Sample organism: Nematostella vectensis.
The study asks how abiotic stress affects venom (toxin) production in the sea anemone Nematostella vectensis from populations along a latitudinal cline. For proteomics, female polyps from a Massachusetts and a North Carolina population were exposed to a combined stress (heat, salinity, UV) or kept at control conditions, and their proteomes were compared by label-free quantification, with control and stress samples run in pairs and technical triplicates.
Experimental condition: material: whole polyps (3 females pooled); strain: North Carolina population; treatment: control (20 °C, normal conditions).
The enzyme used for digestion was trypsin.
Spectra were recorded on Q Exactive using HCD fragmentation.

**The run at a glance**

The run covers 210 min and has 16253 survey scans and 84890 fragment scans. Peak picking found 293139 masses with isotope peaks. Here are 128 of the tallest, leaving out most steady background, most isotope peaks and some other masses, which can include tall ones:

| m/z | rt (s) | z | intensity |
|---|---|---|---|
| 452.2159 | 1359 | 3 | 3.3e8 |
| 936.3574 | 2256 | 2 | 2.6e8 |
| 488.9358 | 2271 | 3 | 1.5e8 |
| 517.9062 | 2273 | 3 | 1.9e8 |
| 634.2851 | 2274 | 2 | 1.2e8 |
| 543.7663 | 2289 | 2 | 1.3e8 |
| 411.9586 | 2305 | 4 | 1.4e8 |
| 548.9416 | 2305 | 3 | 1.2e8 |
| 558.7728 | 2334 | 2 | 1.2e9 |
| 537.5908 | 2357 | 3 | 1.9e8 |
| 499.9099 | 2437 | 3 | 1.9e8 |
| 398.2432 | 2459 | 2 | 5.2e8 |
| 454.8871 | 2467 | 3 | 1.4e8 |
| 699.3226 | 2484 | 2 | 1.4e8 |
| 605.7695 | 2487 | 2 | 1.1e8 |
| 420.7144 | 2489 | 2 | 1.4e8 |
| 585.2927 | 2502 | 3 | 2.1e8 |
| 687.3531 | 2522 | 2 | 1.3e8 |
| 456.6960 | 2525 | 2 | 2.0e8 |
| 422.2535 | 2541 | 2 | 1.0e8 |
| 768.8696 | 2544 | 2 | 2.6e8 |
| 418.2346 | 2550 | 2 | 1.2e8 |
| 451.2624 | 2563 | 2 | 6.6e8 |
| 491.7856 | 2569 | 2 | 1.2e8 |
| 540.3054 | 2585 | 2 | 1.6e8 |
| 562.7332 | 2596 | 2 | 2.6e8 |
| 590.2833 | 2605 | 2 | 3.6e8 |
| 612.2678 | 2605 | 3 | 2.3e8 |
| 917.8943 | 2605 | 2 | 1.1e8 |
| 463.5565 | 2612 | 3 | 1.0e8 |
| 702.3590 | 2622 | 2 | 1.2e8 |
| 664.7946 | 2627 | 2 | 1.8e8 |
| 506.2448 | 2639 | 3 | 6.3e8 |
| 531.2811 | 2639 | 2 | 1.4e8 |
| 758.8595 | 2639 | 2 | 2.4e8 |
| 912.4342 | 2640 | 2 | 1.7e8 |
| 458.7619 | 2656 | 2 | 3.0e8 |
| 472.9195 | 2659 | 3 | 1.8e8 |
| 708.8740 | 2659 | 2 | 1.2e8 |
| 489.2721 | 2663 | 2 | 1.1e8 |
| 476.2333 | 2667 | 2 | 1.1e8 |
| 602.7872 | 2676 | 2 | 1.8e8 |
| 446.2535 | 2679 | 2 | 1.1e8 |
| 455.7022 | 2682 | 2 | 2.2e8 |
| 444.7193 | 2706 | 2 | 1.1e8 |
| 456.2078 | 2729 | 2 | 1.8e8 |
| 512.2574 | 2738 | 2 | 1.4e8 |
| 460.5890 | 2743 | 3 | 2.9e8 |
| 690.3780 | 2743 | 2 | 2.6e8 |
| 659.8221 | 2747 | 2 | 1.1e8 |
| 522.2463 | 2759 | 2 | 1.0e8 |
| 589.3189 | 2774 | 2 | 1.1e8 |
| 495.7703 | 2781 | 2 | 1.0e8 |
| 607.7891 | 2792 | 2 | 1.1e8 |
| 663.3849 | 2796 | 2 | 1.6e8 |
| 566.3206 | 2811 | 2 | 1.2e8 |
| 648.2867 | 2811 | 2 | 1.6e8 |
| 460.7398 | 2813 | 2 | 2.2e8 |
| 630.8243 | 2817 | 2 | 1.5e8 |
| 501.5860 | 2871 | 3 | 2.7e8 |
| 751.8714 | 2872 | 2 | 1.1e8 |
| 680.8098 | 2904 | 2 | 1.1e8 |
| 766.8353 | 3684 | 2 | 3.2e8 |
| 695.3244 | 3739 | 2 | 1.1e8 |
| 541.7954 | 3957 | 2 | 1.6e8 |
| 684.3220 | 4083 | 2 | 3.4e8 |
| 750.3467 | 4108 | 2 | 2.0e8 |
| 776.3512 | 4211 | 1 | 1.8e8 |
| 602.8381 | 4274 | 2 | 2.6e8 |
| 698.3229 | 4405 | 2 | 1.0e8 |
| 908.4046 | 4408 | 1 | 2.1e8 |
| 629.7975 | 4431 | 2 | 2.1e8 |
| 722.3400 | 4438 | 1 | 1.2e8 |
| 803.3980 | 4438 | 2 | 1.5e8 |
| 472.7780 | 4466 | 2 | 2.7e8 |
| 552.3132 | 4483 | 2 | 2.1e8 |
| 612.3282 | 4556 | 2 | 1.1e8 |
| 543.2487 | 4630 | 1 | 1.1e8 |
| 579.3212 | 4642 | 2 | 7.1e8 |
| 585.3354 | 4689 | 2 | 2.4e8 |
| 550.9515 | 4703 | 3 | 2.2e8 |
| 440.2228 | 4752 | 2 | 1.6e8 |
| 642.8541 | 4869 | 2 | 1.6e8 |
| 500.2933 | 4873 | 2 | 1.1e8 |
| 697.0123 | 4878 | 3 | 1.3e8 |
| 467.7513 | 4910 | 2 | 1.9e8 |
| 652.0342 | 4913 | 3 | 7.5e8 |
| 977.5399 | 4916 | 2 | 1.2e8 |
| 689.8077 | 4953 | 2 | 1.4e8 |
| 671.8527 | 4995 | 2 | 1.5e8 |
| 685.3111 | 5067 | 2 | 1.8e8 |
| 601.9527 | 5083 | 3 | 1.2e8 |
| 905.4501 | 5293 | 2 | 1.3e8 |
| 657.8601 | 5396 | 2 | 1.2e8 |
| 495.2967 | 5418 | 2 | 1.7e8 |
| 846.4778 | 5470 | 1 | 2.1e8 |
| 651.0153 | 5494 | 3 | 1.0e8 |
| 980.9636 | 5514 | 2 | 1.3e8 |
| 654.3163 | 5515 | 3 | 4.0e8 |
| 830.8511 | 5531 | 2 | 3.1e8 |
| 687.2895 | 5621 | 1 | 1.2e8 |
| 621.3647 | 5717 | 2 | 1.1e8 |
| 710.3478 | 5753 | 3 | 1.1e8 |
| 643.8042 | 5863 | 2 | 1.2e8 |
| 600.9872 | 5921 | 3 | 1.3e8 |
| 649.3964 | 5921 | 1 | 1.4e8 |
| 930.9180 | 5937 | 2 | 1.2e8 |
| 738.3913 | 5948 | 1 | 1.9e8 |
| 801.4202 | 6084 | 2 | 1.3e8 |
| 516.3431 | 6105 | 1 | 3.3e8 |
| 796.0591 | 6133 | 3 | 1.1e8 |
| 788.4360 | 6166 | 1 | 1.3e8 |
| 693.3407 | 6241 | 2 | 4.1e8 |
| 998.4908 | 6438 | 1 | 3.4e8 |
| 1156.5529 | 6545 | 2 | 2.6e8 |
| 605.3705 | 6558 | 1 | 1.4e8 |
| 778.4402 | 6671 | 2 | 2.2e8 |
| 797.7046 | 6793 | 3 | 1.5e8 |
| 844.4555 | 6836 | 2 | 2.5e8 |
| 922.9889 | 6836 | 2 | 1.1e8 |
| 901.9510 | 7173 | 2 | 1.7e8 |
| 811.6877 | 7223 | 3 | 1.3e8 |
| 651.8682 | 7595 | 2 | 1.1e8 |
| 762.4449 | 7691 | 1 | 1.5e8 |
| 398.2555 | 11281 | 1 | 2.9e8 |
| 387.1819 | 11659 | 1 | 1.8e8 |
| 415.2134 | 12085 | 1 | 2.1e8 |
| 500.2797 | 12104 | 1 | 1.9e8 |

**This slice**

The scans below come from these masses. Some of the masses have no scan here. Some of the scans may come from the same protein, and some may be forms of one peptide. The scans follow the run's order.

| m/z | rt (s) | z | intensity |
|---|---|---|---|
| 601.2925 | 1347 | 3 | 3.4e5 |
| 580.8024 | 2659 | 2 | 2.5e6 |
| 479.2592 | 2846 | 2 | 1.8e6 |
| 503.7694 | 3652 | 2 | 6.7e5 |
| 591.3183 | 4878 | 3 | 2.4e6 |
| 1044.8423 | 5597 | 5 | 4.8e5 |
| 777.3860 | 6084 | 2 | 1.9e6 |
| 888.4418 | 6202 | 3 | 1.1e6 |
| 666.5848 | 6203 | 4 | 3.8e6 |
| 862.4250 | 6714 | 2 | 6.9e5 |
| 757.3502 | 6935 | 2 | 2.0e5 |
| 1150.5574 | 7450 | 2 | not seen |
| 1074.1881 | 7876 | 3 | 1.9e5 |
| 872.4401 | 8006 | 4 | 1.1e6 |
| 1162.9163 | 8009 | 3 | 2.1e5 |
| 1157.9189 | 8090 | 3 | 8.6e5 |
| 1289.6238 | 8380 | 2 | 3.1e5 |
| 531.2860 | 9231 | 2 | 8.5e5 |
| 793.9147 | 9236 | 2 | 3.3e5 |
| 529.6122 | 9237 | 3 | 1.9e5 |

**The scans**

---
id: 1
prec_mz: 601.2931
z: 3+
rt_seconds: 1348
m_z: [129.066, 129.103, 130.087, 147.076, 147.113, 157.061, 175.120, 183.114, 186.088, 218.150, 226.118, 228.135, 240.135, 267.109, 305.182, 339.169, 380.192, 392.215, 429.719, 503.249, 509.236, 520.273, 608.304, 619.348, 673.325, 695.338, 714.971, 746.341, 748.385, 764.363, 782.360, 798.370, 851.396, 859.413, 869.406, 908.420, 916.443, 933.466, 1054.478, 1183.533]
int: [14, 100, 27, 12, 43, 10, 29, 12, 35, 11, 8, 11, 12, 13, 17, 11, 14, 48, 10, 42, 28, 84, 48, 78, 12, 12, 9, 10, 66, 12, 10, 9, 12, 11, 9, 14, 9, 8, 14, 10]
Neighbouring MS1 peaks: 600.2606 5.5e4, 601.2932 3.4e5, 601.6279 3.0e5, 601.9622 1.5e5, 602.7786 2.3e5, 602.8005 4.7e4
Leading candidate: IEHEVSSSGQEVQSSAK
Confidence: 99%
Source protein: Keratin, type I cytoskeletal 9 (KRT9, P35527, Homo sapiens) (or a close relative), a common contaminant
Peaks accounted for: 147.113 is y1, 218.150 is y2, 305.182 is y3, 392.215 is y4, 520.273 is y5, 619.348 is y6, 748.385 is y7, 933.466 is y9, 380.192 is b3, 509.236 is b4, 608.304 is b5, 695.338 is b6, 782.360 is b7, 869.406 is b8, 1054.478 is b10, 1183.533 is b11, 129.103 is y1-H2O, 130.087 is y1-NH3, 503.249 is y5-NH3, 859.413 is y8-NH3, 429.719 is y8-H2O^2+, 916.443 is y9-NH3, 339.169 is b6-H2O^2+, 764.363 is b7-H2O, 851.396 is b8-H2O, 908.420 is b9-H2O, 186.088 is GQ internal, 228.135 is VQ internal, 267.109 is EH internal

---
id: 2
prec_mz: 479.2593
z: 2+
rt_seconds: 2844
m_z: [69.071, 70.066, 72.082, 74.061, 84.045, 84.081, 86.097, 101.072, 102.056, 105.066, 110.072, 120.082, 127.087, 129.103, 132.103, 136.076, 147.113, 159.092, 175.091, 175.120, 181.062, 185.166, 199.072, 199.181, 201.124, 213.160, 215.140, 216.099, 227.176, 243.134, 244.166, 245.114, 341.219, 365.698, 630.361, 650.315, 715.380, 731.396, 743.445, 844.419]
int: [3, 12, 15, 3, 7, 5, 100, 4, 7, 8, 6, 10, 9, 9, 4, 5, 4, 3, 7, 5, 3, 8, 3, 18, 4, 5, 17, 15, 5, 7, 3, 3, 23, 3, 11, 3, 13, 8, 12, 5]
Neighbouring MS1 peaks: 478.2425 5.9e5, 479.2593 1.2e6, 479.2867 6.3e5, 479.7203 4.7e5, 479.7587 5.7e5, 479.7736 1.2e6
Leading candidate: IESWTPPK
Confidence: 95%
Source protein: NADH dehydrogenase [ubiquinone] 1 alpha subcomplex subunit 12 (NEMVEDRAFT_v1g181597, A7RT53)
Peaks accounted for: 147.113 is y1, 244.166 is y2, 341.219 is y3, 715.380 is y6, 844.419 is y7, 243.134 is b2, 129.103 is y1-H2O, 215.140 is a2, 70.066 is immonium P, 74.061 is immonium T, 84.045 is immonium E-H2O, 84.081 is immonium K-NH3, 86.097 is immonium L/I, 102.056 is immonium E, 159.092 is immonium W

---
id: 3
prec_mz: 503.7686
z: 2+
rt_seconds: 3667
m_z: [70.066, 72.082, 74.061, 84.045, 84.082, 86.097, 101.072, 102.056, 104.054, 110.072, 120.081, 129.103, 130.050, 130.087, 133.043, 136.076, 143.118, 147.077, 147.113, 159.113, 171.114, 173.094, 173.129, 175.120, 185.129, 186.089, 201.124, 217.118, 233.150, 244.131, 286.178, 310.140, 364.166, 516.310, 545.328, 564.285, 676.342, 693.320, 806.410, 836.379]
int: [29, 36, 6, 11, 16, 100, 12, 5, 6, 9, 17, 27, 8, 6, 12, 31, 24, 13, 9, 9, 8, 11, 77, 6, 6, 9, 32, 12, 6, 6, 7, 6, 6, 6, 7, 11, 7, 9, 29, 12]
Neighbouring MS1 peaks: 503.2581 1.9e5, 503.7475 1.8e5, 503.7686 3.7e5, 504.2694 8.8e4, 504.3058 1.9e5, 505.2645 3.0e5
Leading candidate: TVLESLGC[+57.0215]K
Confidence: 99%
Source protein: V-type proton ATPase subunit H (NEMVEDRAFT_v1g164874, A7S0D1)
Peaks accounted for: 147.113 is y1, 364.166 is y3, 564.285 is y5, 693.320 is y6, 806.410 is y7, 201.124 is b2, 129.103 is y1-H2O, 130.087 is y1-NH3, 74.061 is a1, 173.129 is a2, 143.118 is LG-CO internal, 171.114 is LG internal, 72.082 is immonium V, 84.045 is immonium E-H2O, 84.082 is immonium K-NH3, 86.097 is immonium L/I, 102.056 is immonium E, 133.043 is immonium C(cam)

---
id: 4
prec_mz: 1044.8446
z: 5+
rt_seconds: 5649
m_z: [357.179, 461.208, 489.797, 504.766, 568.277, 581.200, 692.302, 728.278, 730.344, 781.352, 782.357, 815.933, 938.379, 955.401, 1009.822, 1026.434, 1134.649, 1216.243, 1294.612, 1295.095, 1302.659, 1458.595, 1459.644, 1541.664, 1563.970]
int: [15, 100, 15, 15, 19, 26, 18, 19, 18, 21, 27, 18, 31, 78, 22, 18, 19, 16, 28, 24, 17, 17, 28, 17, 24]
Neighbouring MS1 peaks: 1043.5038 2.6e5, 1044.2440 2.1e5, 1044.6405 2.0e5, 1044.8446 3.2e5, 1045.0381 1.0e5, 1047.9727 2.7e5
Leading candidate: no confident match

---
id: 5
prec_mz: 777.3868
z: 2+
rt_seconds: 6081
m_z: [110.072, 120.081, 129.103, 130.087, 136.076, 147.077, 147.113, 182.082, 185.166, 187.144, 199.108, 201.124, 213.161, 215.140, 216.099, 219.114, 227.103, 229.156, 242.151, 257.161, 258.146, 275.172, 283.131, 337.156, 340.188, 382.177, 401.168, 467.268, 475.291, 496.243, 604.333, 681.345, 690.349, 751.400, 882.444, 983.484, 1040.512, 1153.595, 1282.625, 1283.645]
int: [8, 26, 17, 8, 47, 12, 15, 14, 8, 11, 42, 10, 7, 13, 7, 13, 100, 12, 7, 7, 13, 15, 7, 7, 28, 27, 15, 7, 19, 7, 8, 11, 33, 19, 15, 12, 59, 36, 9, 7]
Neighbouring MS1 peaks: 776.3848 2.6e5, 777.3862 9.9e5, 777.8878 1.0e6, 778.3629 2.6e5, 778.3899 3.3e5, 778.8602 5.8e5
Leading candidate: SSPELGTMFESIQK
Confidence: 99%
Source protein: TATA-binding protein interacting (TIP20) domain-containing protein (NEMVEDRAFT_v1g128612, A7SR98)
Peaks accounted for: 147.113 is y1, 275.172 is y2, 475.291 is y4, 604.333 is y5, 751.400 is y6, 882.444 is y7, 983.484 is y8, 1040.512 is y9, 1153.595 is y10, 690.349 is y12^2+, 401.168 is b4, 129.103 is y1-H2O, 130.087 is y1-NH3, 257.161 is y2-H2O, 258.146 is y2-NH3, 681.345 is y12-H2O^2+, 496.243 is b5-H2O, 147.077 is a2, 199.108 is PE-CO internal, 201.124 is SI internal, 227.103 is PE internal, 242.151 is IQ internal, 340.188 is PEL internal, 120.081 is immonium F

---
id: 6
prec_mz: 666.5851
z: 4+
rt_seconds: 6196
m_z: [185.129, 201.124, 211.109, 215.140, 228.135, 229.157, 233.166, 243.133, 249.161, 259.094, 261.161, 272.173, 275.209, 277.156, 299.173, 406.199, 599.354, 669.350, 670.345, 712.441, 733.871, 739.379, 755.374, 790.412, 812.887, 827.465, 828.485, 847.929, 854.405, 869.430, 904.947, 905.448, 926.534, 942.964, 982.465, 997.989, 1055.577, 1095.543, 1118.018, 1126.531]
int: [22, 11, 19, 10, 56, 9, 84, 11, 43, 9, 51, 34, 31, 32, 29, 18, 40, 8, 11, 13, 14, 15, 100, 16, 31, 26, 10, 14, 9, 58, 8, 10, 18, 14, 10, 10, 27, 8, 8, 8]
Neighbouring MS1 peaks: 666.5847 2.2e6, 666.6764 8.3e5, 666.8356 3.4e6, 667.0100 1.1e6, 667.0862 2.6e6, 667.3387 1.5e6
Leading candidate: VQALEEANNDLENKIQDWYDKK
Confidence: 99%
Source protein: Keratin, type I cytoskeletal 9 (KRT9, P35527, Homo sapiens) (or a close relative), a common contaminant
Peaks accounted for: 275.209 is y2, 277.156 is y4^2+, 739.379 is y5, 854.405 is y6, 982.465 is y7, 1095.543 is y8, 669.350 is y10^2+, 733.871 is y11^2+, 790.412 is y12^2+, 847.929 is y13^2+, 904.947 is y14^2+, 1126.531 is y18^2+, 228.135 is b2, 299.173 is b3, 670.345 is b6, 905.448 is b16^2+, 1118.018 is y18-NH3^2+, 211.109 is b2-NH3

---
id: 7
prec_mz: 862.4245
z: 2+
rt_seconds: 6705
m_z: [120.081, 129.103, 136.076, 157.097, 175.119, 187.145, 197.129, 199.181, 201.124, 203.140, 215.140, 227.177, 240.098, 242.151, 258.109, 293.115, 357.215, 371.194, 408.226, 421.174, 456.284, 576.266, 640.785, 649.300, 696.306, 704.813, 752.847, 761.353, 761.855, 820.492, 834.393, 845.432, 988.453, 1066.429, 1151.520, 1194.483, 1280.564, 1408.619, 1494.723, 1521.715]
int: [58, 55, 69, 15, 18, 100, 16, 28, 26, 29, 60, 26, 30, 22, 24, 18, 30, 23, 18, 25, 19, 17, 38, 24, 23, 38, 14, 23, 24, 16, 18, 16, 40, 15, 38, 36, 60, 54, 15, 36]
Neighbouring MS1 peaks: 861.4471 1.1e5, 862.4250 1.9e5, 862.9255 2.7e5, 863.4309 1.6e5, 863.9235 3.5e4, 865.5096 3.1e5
Leading candidate: TLNDMRQEYEQLIA
Confidence: 85%
Source protein: Keratin, type I cytoskeletal 9 (KRT9, P35527, Homo sapiens) (or a close relative), a common contaminant
Peaks accounted for: 203.140 is y2, 215.140 is b2, 988.453 is b8, 1151.520 is b9, 576.266 is b9^2+, 1280.564 is b10, 640.785 is b10^2+, 1408.619 is b11, 704.813 is b11^2+, 1521.715 is b12, 761.353 is b12^2+, 197.129 is b2-H2O, 696.306 is b11-NH3^2+, 752.847 is b12-NH3^2+, 187.145 is a2, 199.181 is LI-CO internal, 227.177 is LI internal, 240.098 is QE-H2O internal, 242.151 is QL internal, 258.109 is QE internal, 293.115 is EY internal, 371.194 is EQL internal, 421.174 is QEY internal, 136.076 is immonium Y, 761.855 is b12^2+ iso1

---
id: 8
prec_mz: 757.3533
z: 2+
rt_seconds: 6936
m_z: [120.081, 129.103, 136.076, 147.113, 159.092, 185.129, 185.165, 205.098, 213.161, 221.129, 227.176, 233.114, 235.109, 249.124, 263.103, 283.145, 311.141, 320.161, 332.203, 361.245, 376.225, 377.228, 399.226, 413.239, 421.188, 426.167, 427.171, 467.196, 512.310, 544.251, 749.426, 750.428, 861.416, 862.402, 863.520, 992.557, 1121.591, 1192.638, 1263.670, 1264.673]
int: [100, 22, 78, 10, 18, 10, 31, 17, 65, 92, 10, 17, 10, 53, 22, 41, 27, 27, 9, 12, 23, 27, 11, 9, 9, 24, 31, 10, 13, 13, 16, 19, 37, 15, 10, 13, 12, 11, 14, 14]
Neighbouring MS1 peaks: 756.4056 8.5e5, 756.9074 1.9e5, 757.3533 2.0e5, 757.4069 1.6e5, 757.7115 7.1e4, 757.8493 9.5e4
Leading candidate: FGFDWPETLNC[+57.0215]K
Confidence: 90%
Source protein: Fz1-like protein (A0A1Q1N9P7)
Peaks accounted for: 147.113 is y1, 421.188 is y3, 861.416 is y7, 205.098 is b2, 467.196 is b4, 129.103 is y1-H2O, 120.081 is immonium F, 159.092 is immonium W

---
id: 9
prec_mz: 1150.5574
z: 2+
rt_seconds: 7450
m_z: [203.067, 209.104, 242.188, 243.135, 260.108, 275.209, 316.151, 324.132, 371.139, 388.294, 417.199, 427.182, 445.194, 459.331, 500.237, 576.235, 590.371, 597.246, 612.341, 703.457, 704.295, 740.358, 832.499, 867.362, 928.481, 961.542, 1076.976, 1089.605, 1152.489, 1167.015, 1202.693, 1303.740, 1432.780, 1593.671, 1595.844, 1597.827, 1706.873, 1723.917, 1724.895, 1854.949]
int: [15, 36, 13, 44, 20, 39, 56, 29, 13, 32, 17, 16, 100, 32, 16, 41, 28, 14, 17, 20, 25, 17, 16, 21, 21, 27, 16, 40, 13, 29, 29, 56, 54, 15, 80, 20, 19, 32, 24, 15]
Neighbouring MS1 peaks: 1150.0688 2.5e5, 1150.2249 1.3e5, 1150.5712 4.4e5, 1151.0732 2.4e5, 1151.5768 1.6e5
Leading candidate: SDLEMQYETLQEELMALKK at M+1
Confidence: 90%
Source protein: Keratin, type I cytoskeletal 9 (KRT9, P35527, Homo sapiens) (or a close relative), a common contaminant
Peaks accounted for: 275.209 is y2, 388.294 is y3, 459.331 is y4, 590.371 is y5, 703.457 is y6, 832.499 is y7, 961.542 is y8, 1089.605 is y9, 1202.693 is y10, 1303.740 is y11, 1432.780 is y12, 1595.844 is y13, 1723.917 is y14, 1854.949 is y15, 203.067 is b2, 316.151 is b3, 445.194 is b4, 576.235 is b5, 704.295 is b6, 867.362 is b7, 1706.873 is y14-NH3, 427.182 is b4-H2O, 417.199 is a4, 242.188 is LK internal, 243.135 is LE internal, 260.108 is MQ internal, 500.237 is LQEE internal

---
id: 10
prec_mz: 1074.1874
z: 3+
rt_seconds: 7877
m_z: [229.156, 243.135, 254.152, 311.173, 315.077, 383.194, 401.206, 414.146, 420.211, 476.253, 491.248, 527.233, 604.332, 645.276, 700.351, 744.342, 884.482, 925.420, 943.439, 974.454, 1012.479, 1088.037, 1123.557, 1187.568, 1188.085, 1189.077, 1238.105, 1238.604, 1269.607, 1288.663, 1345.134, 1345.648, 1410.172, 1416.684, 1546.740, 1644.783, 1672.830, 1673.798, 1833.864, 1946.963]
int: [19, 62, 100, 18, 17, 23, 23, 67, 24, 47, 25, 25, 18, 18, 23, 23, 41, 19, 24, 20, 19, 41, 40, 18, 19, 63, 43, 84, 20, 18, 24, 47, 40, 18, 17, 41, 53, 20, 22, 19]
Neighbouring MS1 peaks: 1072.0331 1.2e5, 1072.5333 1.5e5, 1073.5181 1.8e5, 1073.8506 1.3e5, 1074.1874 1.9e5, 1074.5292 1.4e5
Leading candidate: GTIEEDVTEADIISTVEFNHDGELLATGDK at M+2
Confidence: 85%
Other possibilities: GTIEEDVTEADIISTVEFN[+0.9840]HDGELLATGDK at M+1, 5%
Either deamidation, or the instrument picked a heavier isotope.
Source protein: Serine/threonine-protein phosphatase 2A 55 kDa regulatory subunit B (NEMVEDRAFT_v1g192352, A7SQ97)
Peaks accounted for (best match): 420.211 is y4, 491.248 is y5, 604.332 is y6, 1269.607 is y12, 1416.684 is y13, 1644.783 is y15, 1187.568 is y22^2+, 1238.105 is y23^2+, 1345.134 is y25^2+, 401.206 is b4, 645.276 is b6, 744.342 is b7, 1673.798 is b16, 254.152 is b3-H2O, 383.194 is b4-H2O, 1238.604 is y23^2+ iso1

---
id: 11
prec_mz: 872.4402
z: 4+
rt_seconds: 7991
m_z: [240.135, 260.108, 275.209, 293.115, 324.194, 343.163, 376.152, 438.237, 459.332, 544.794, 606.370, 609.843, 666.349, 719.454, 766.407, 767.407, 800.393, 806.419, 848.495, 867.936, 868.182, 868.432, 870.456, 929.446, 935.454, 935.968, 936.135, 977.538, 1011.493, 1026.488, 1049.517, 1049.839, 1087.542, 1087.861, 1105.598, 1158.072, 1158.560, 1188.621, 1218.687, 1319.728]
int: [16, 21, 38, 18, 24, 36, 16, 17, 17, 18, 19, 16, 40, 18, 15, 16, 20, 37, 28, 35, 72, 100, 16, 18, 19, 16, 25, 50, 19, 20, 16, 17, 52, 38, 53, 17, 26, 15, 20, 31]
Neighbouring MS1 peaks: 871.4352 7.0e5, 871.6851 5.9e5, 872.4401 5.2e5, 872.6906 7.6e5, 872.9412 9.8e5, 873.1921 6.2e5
Leading candidate: QVLDNLTMEKSDLEMQYETLQEELM[+15.9949]ALKK
Confidence: 99%
Source protein: Keratin, type I cytoskeletal 9 (KRT9, P35527, Homo sapiens) (or a close relative), a common contaminant
Peaks accounted for: 275.209 is y2, 459.332 is y4, 606.370 is y5, 719.454 is y6, 848.495 is y7, 977.538 is y8, 1105.598 is y9, 1218.687 is y10, 609.843 is y10^2+, 1319.728 is y11, 806.419 is y13^2+, 870.456 is y14^2+, 935.968 is y15^2+, 1158.072 is y19^2+, 935.454 is y23^3+, 1049.517 is y26^3+, 544.794 is y9-NH3^2+, 324.194 is b3-NH3, 438.237 is b4-H2O, 666.349 is b6-NH3, 766.407 is b7-H2O, 767.407 is b7-NH3, 1026.488 is b9-H2O, 800.393 is b14-NH3^2+, 929.446 is b16-H2O^2+, 867.936 is precursor-H2O^4+, 868.182 is precursor-NH3^4+, 260.108 is MQ internal, 293.115 is YE internal, 343.163 is LDN internal, 868.432 is precursor-NH3^4+ iso1

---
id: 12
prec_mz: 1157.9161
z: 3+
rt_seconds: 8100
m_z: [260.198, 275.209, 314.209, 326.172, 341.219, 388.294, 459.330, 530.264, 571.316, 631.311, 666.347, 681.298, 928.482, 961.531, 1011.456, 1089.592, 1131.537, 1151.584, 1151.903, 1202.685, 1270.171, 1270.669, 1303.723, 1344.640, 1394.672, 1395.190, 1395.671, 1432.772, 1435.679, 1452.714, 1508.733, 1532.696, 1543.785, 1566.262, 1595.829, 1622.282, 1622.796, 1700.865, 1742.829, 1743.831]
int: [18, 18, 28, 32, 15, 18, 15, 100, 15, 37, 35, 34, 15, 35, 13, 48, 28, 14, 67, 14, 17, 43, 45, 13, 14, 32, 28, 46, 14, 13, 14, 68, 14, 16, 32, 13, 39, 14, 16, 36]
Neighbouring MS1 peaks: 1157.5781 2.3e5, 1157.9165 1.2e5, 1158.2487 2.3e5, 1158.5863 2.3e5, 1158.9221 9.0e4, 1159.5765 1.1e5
Leading candidate: QVLDNLTMEKSDLEMQ[+0.9840]YETLQEELMALKK
Confidence: 40%
Other possibilities: QVLDNLTMEKSDLEMQYETLQEELMALKK at M+1, 30%; QVLDN[+0.9840]LTMEKSDLEMQYETLQEELMALKK, 15%
Source protein: Keratin, type I cytoskeletal 9 (KRT9, P35527, Homo sapiens) (or a close relative), a common contaminant
Peaks accounted for (best match): 275.209 is y2, 388.294 is y3, 459.330 is y4, 961.531 is y8, 1089.592 is y9, 1202.685 is y10, 1303.723 is y11, 1432.772 is y12, 1595.829 is y13, 1344.640 is y22^2+, 1395.190 is y23^2+, 1508.733 is y25^2+, 1566.262 is y26^2+, 1622.796 is y27^2+, 341.219 is b3, 666.347 is b6-NH3, 1011.456 is b17-H2O^2+, 1151.903 is precursor-H2O^3+

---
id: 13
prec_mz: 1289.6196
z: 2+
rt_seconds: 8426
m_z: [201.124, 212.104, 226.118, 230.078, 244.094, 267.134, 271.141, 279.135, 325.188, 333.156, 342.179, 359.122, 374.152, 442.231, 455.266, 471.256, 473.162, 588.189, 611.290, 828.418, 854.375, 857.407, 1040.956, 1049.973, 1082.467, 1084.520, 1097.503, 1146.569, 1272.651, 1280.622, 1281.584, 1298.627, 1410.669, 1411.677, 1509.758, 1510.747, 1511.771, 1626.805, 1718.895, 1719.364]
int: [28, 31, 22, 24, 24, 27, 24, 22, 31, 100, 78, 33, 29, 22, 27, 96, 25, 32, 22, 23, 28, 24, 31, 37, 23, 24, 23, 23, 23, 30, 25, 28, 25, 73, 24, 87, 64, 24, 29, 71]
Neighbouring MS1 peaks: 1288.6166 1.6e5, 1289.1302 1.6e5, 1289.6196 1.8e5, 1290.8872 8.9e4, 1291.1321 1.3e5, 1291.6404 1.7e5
Leading candidate: [+43.0058]-VQALEEANNDLENKIQDWYDK
Confidence: 35%
Source protein: Keratin, type I cytoskeletal 9 (KRT9, P35527, Homo sapiens) (or a close relative), a common contaminant, if the peptide is right
Peaks accounted for: 611.290 is y4, 854.375 is y6, 271.141 is b2, 342.179 is b3, 455.266 is b4, 1280.622 is precursor-H2O^2+

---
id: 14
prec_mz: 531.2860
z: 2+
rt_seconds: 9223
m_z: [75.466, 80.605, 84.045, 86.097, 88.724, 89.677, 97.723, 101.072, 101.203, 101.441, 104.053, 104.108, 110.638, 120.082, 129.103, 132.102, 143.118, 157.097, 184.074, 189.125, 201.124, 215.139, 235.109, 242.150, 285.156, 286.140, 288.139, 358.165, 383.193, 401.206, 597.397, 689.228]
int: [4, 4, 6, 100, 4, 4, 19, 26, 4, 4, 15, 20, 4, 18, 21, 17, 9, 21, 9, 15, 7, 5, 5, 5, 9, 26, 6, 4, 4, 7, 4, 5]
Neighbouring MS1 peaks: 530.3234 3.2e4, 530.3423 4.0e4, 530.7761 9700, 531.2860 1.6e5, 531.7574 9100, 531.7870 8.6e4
Leading candidate: unidentified

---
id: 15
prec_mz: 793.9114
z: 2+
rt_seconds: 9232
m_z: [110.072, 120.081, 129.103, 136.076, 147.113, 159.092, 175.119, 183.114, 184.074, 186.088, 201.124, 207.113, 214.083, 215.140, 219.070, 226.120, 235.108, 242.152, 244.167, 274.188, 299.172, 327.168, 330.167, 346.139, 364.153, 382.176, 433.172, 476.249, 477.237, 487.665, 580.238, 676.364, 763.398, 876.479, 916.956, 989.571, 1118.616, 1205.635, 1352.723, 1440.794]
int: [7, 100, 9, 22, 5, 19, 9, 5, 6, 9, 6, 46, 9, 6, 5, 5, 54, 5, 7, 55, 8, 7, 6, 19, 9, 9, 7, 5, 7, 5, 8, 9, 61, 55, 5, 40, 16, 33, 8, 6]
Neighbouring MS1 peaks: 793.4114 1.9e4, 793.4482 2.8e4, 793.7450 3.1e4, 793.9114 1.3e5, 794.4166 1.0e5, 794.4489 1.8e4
Leading candidate: SFFSEIISSISDVR
Confidence: 99%
Source protein: Serine/threonine-protein phosphatase 2A 55 kDa regulatory subunit B (NEMVEDRAFT_v1g192352, A7SQ97)
Peaks accounted for: 175.119 is y1, 274.188 is y2, 476.249 is y4, 676.364 is y6, 763.398 is y7, 876.479 is y8, 989.571 is y9, 1118.616 is y10, 1205.635 is y11, 1352.723 is y12, 235.108 is b2, 382.176 is b3, 580.238 is b5-H2O, 207.113 is a2, 183.114 is IS-H2O internal, 201.124 is IS internal, 330.167 is SEI internal, 346.139 is FSE-H2O internal, 364.153 is FSE internal, 477.237 is FSEI internal, 120.081 is immonium F

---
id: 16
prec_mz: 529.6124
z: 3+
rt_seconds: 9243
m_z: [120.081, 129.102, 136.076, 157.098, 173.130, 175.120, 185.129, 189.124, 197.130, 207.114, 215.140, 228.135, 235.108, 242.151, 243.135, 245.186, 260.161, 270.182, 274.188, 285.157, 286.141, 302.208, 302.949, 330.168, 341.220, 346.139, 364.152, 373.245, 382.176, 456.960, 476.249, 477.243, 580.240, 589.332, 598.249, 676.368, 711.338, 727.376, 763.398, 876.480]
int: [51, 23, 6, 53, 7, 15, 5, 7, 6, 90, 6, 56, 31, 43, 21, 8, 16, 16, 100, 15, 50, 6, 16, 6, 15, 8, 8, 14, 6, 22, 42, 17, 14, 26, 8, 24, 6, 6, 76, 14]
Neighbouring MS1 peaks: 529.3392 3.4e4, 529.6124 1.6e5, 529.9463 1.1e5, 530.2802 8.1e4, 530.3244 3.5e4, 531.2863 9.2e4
Same neutral mass as scan 15, in a different charge state and at about the same time. Shared peaks include that scan's b2, b3, y1, y2, y4, y6, y7 and y8.
Leading candidate: SFFSEIISSISDVR
Confidence: 99%
Source protein: Serine/threonine-protein phosphatase 2A 55 kDa regulatory subunit B (NEMVEDRAFT_v1g192352, A7SQ97)
Peaks accounted for: 175.120 is y1, 274.188 is y2, 476.249 is y4, 589.332 is y5, 676.368 is y6, 763.398 is y7, 876.480 is y8, 235.108 is b2, 382.176 is b3, 598.249 is b5, 711.338 is b6, 580.240 is b5-H2O, 207.114 is a2, 215.140 is EI-CO internal, 243.135 is EI internal, 330.168 is SEI internal, 346.139 is FSE-H2O internal, 364.152 is FSE internal, 120.081 is immonium F

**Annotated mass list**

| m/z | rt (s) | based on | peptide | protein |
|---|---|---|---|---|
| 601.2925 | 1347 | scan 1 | IEHEVSSSGQEVQSSAK | KRT9 of Homo sapiens (or a close relative), a contaminant |
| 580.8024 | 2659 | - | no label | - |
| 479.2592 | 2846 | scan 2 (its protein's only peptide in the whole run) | IESWTPPK | NADH dehydrogenase [ubiquinone] 1 alpha subcomplex subunit 12 (A7RT53) (rests on one peptide) |
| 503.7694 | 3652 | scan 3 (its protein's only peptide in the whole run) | TVLESLGC[+57.0215]K | V-type proton ATPase subunit H (A7S0D1) (rests on one peptide) |
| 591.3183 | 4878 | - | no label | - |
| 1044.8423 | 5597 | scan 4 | no label | - |
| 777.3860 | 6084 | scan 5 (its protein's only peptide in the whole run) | SSPELGTMFESIQK | TATA-binding protein interacting (TIP20) domain-containing protein (A7SR98) (rests on one peptide) |
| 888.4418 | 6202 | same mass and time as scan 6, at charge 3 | VQALEEANNDLENKIQDWYDKK | KRT9 of Homo sapiens (or a close relative), a contaminant |
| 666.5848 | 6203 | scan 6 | VQALEEANNDLENKIQDWYDKK | KRT9 of Homo sapiens (or a close relative), a contaminant |
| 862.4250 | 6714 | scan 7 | TLNDMRQEYEQLIA | KRT9 of Homo sapiens (or a close relative), a contaminant |
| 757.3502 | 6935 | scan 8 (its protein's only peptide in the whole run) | FGFDWPETLNC[+57.0215]K | Fz1-like protein (A0A1Q1N9P7) (rests on one peptide) |
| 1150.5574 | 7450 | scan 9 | SDLEMQYETLQEELMALKK at M+1 | KRT9 of Homo sapiens (or a close relative), a contaminant |
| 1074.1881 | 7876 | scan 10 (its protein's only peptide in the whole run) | GTIEEDVTEADIISTVEFNHDGELLATGDK at M+2 | Serine/threonine-protein phosphatase 2A 55 kDa regulatory subunit B (A7SQ97) (rests on one peptide) |
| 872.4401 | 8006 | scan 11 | QVLDNLTMEKSDLEMQYETLQEELM[+15.9949]ALKK | KRT9 of Homo sapiens (or a close relative), a contaminant |
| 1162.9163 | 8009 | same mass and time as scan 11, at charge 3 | QVLDNLTMEKSDLEMQYETLQEELM[+15.9949]ALKK | KRT9 of Homo sapiens (or a close relative), a contaminant |
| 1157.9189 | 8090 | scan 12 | QVLDNLTMEKSDLEMQ[+0.9840]YETLQEELMALKK (modification uncertain) | KRT9 of Homo sapiens (or a close relative), a contaminant |
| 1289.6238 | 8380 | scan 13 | [+43.0058]-VQALEEANNDLENKIQDWYDK (only a guess) | KRT9 of Homo sapiens (or a close relative), a contaminant, if the peptide is right |
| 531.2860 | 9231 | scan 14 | no label | - |
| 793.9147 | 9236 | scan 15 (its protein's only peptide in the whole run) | SFFSEIISSISDVR | Serine/threonine-protein phosphatase 2A 55 kDa regulatory subunit B (A7SQ97) (rests on one peptide) |
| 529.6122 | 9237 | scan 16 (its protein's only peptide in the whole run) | SFFSEIISSISDVR | Serine/threonine-protein phosphatase 2A 55 kDa regulatory subunit B (A7SQ97) (rests on one peptide) |

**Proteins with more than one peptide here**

- Scans 1, 6, 7, 9, 11 and 12: 5 peptides of Keratin, type I cytoskeletal 9 (KRT9, P35527, Homo sapiens), a common contaminant. These scans cover residues 171-192, 262-290, 322-335 and 352-368 of its 623 residues. Scan 13 may belong here too.
- Scans 10, 15 and 16: 2 peptides of Serine/threonine-protein phosphatase 2A 55 kDa regulatory subunit B (NEMVEDRAFT_v1g192352, A7SQ97). These scans cover residues 17-46 and 277-290 of its 446 residues.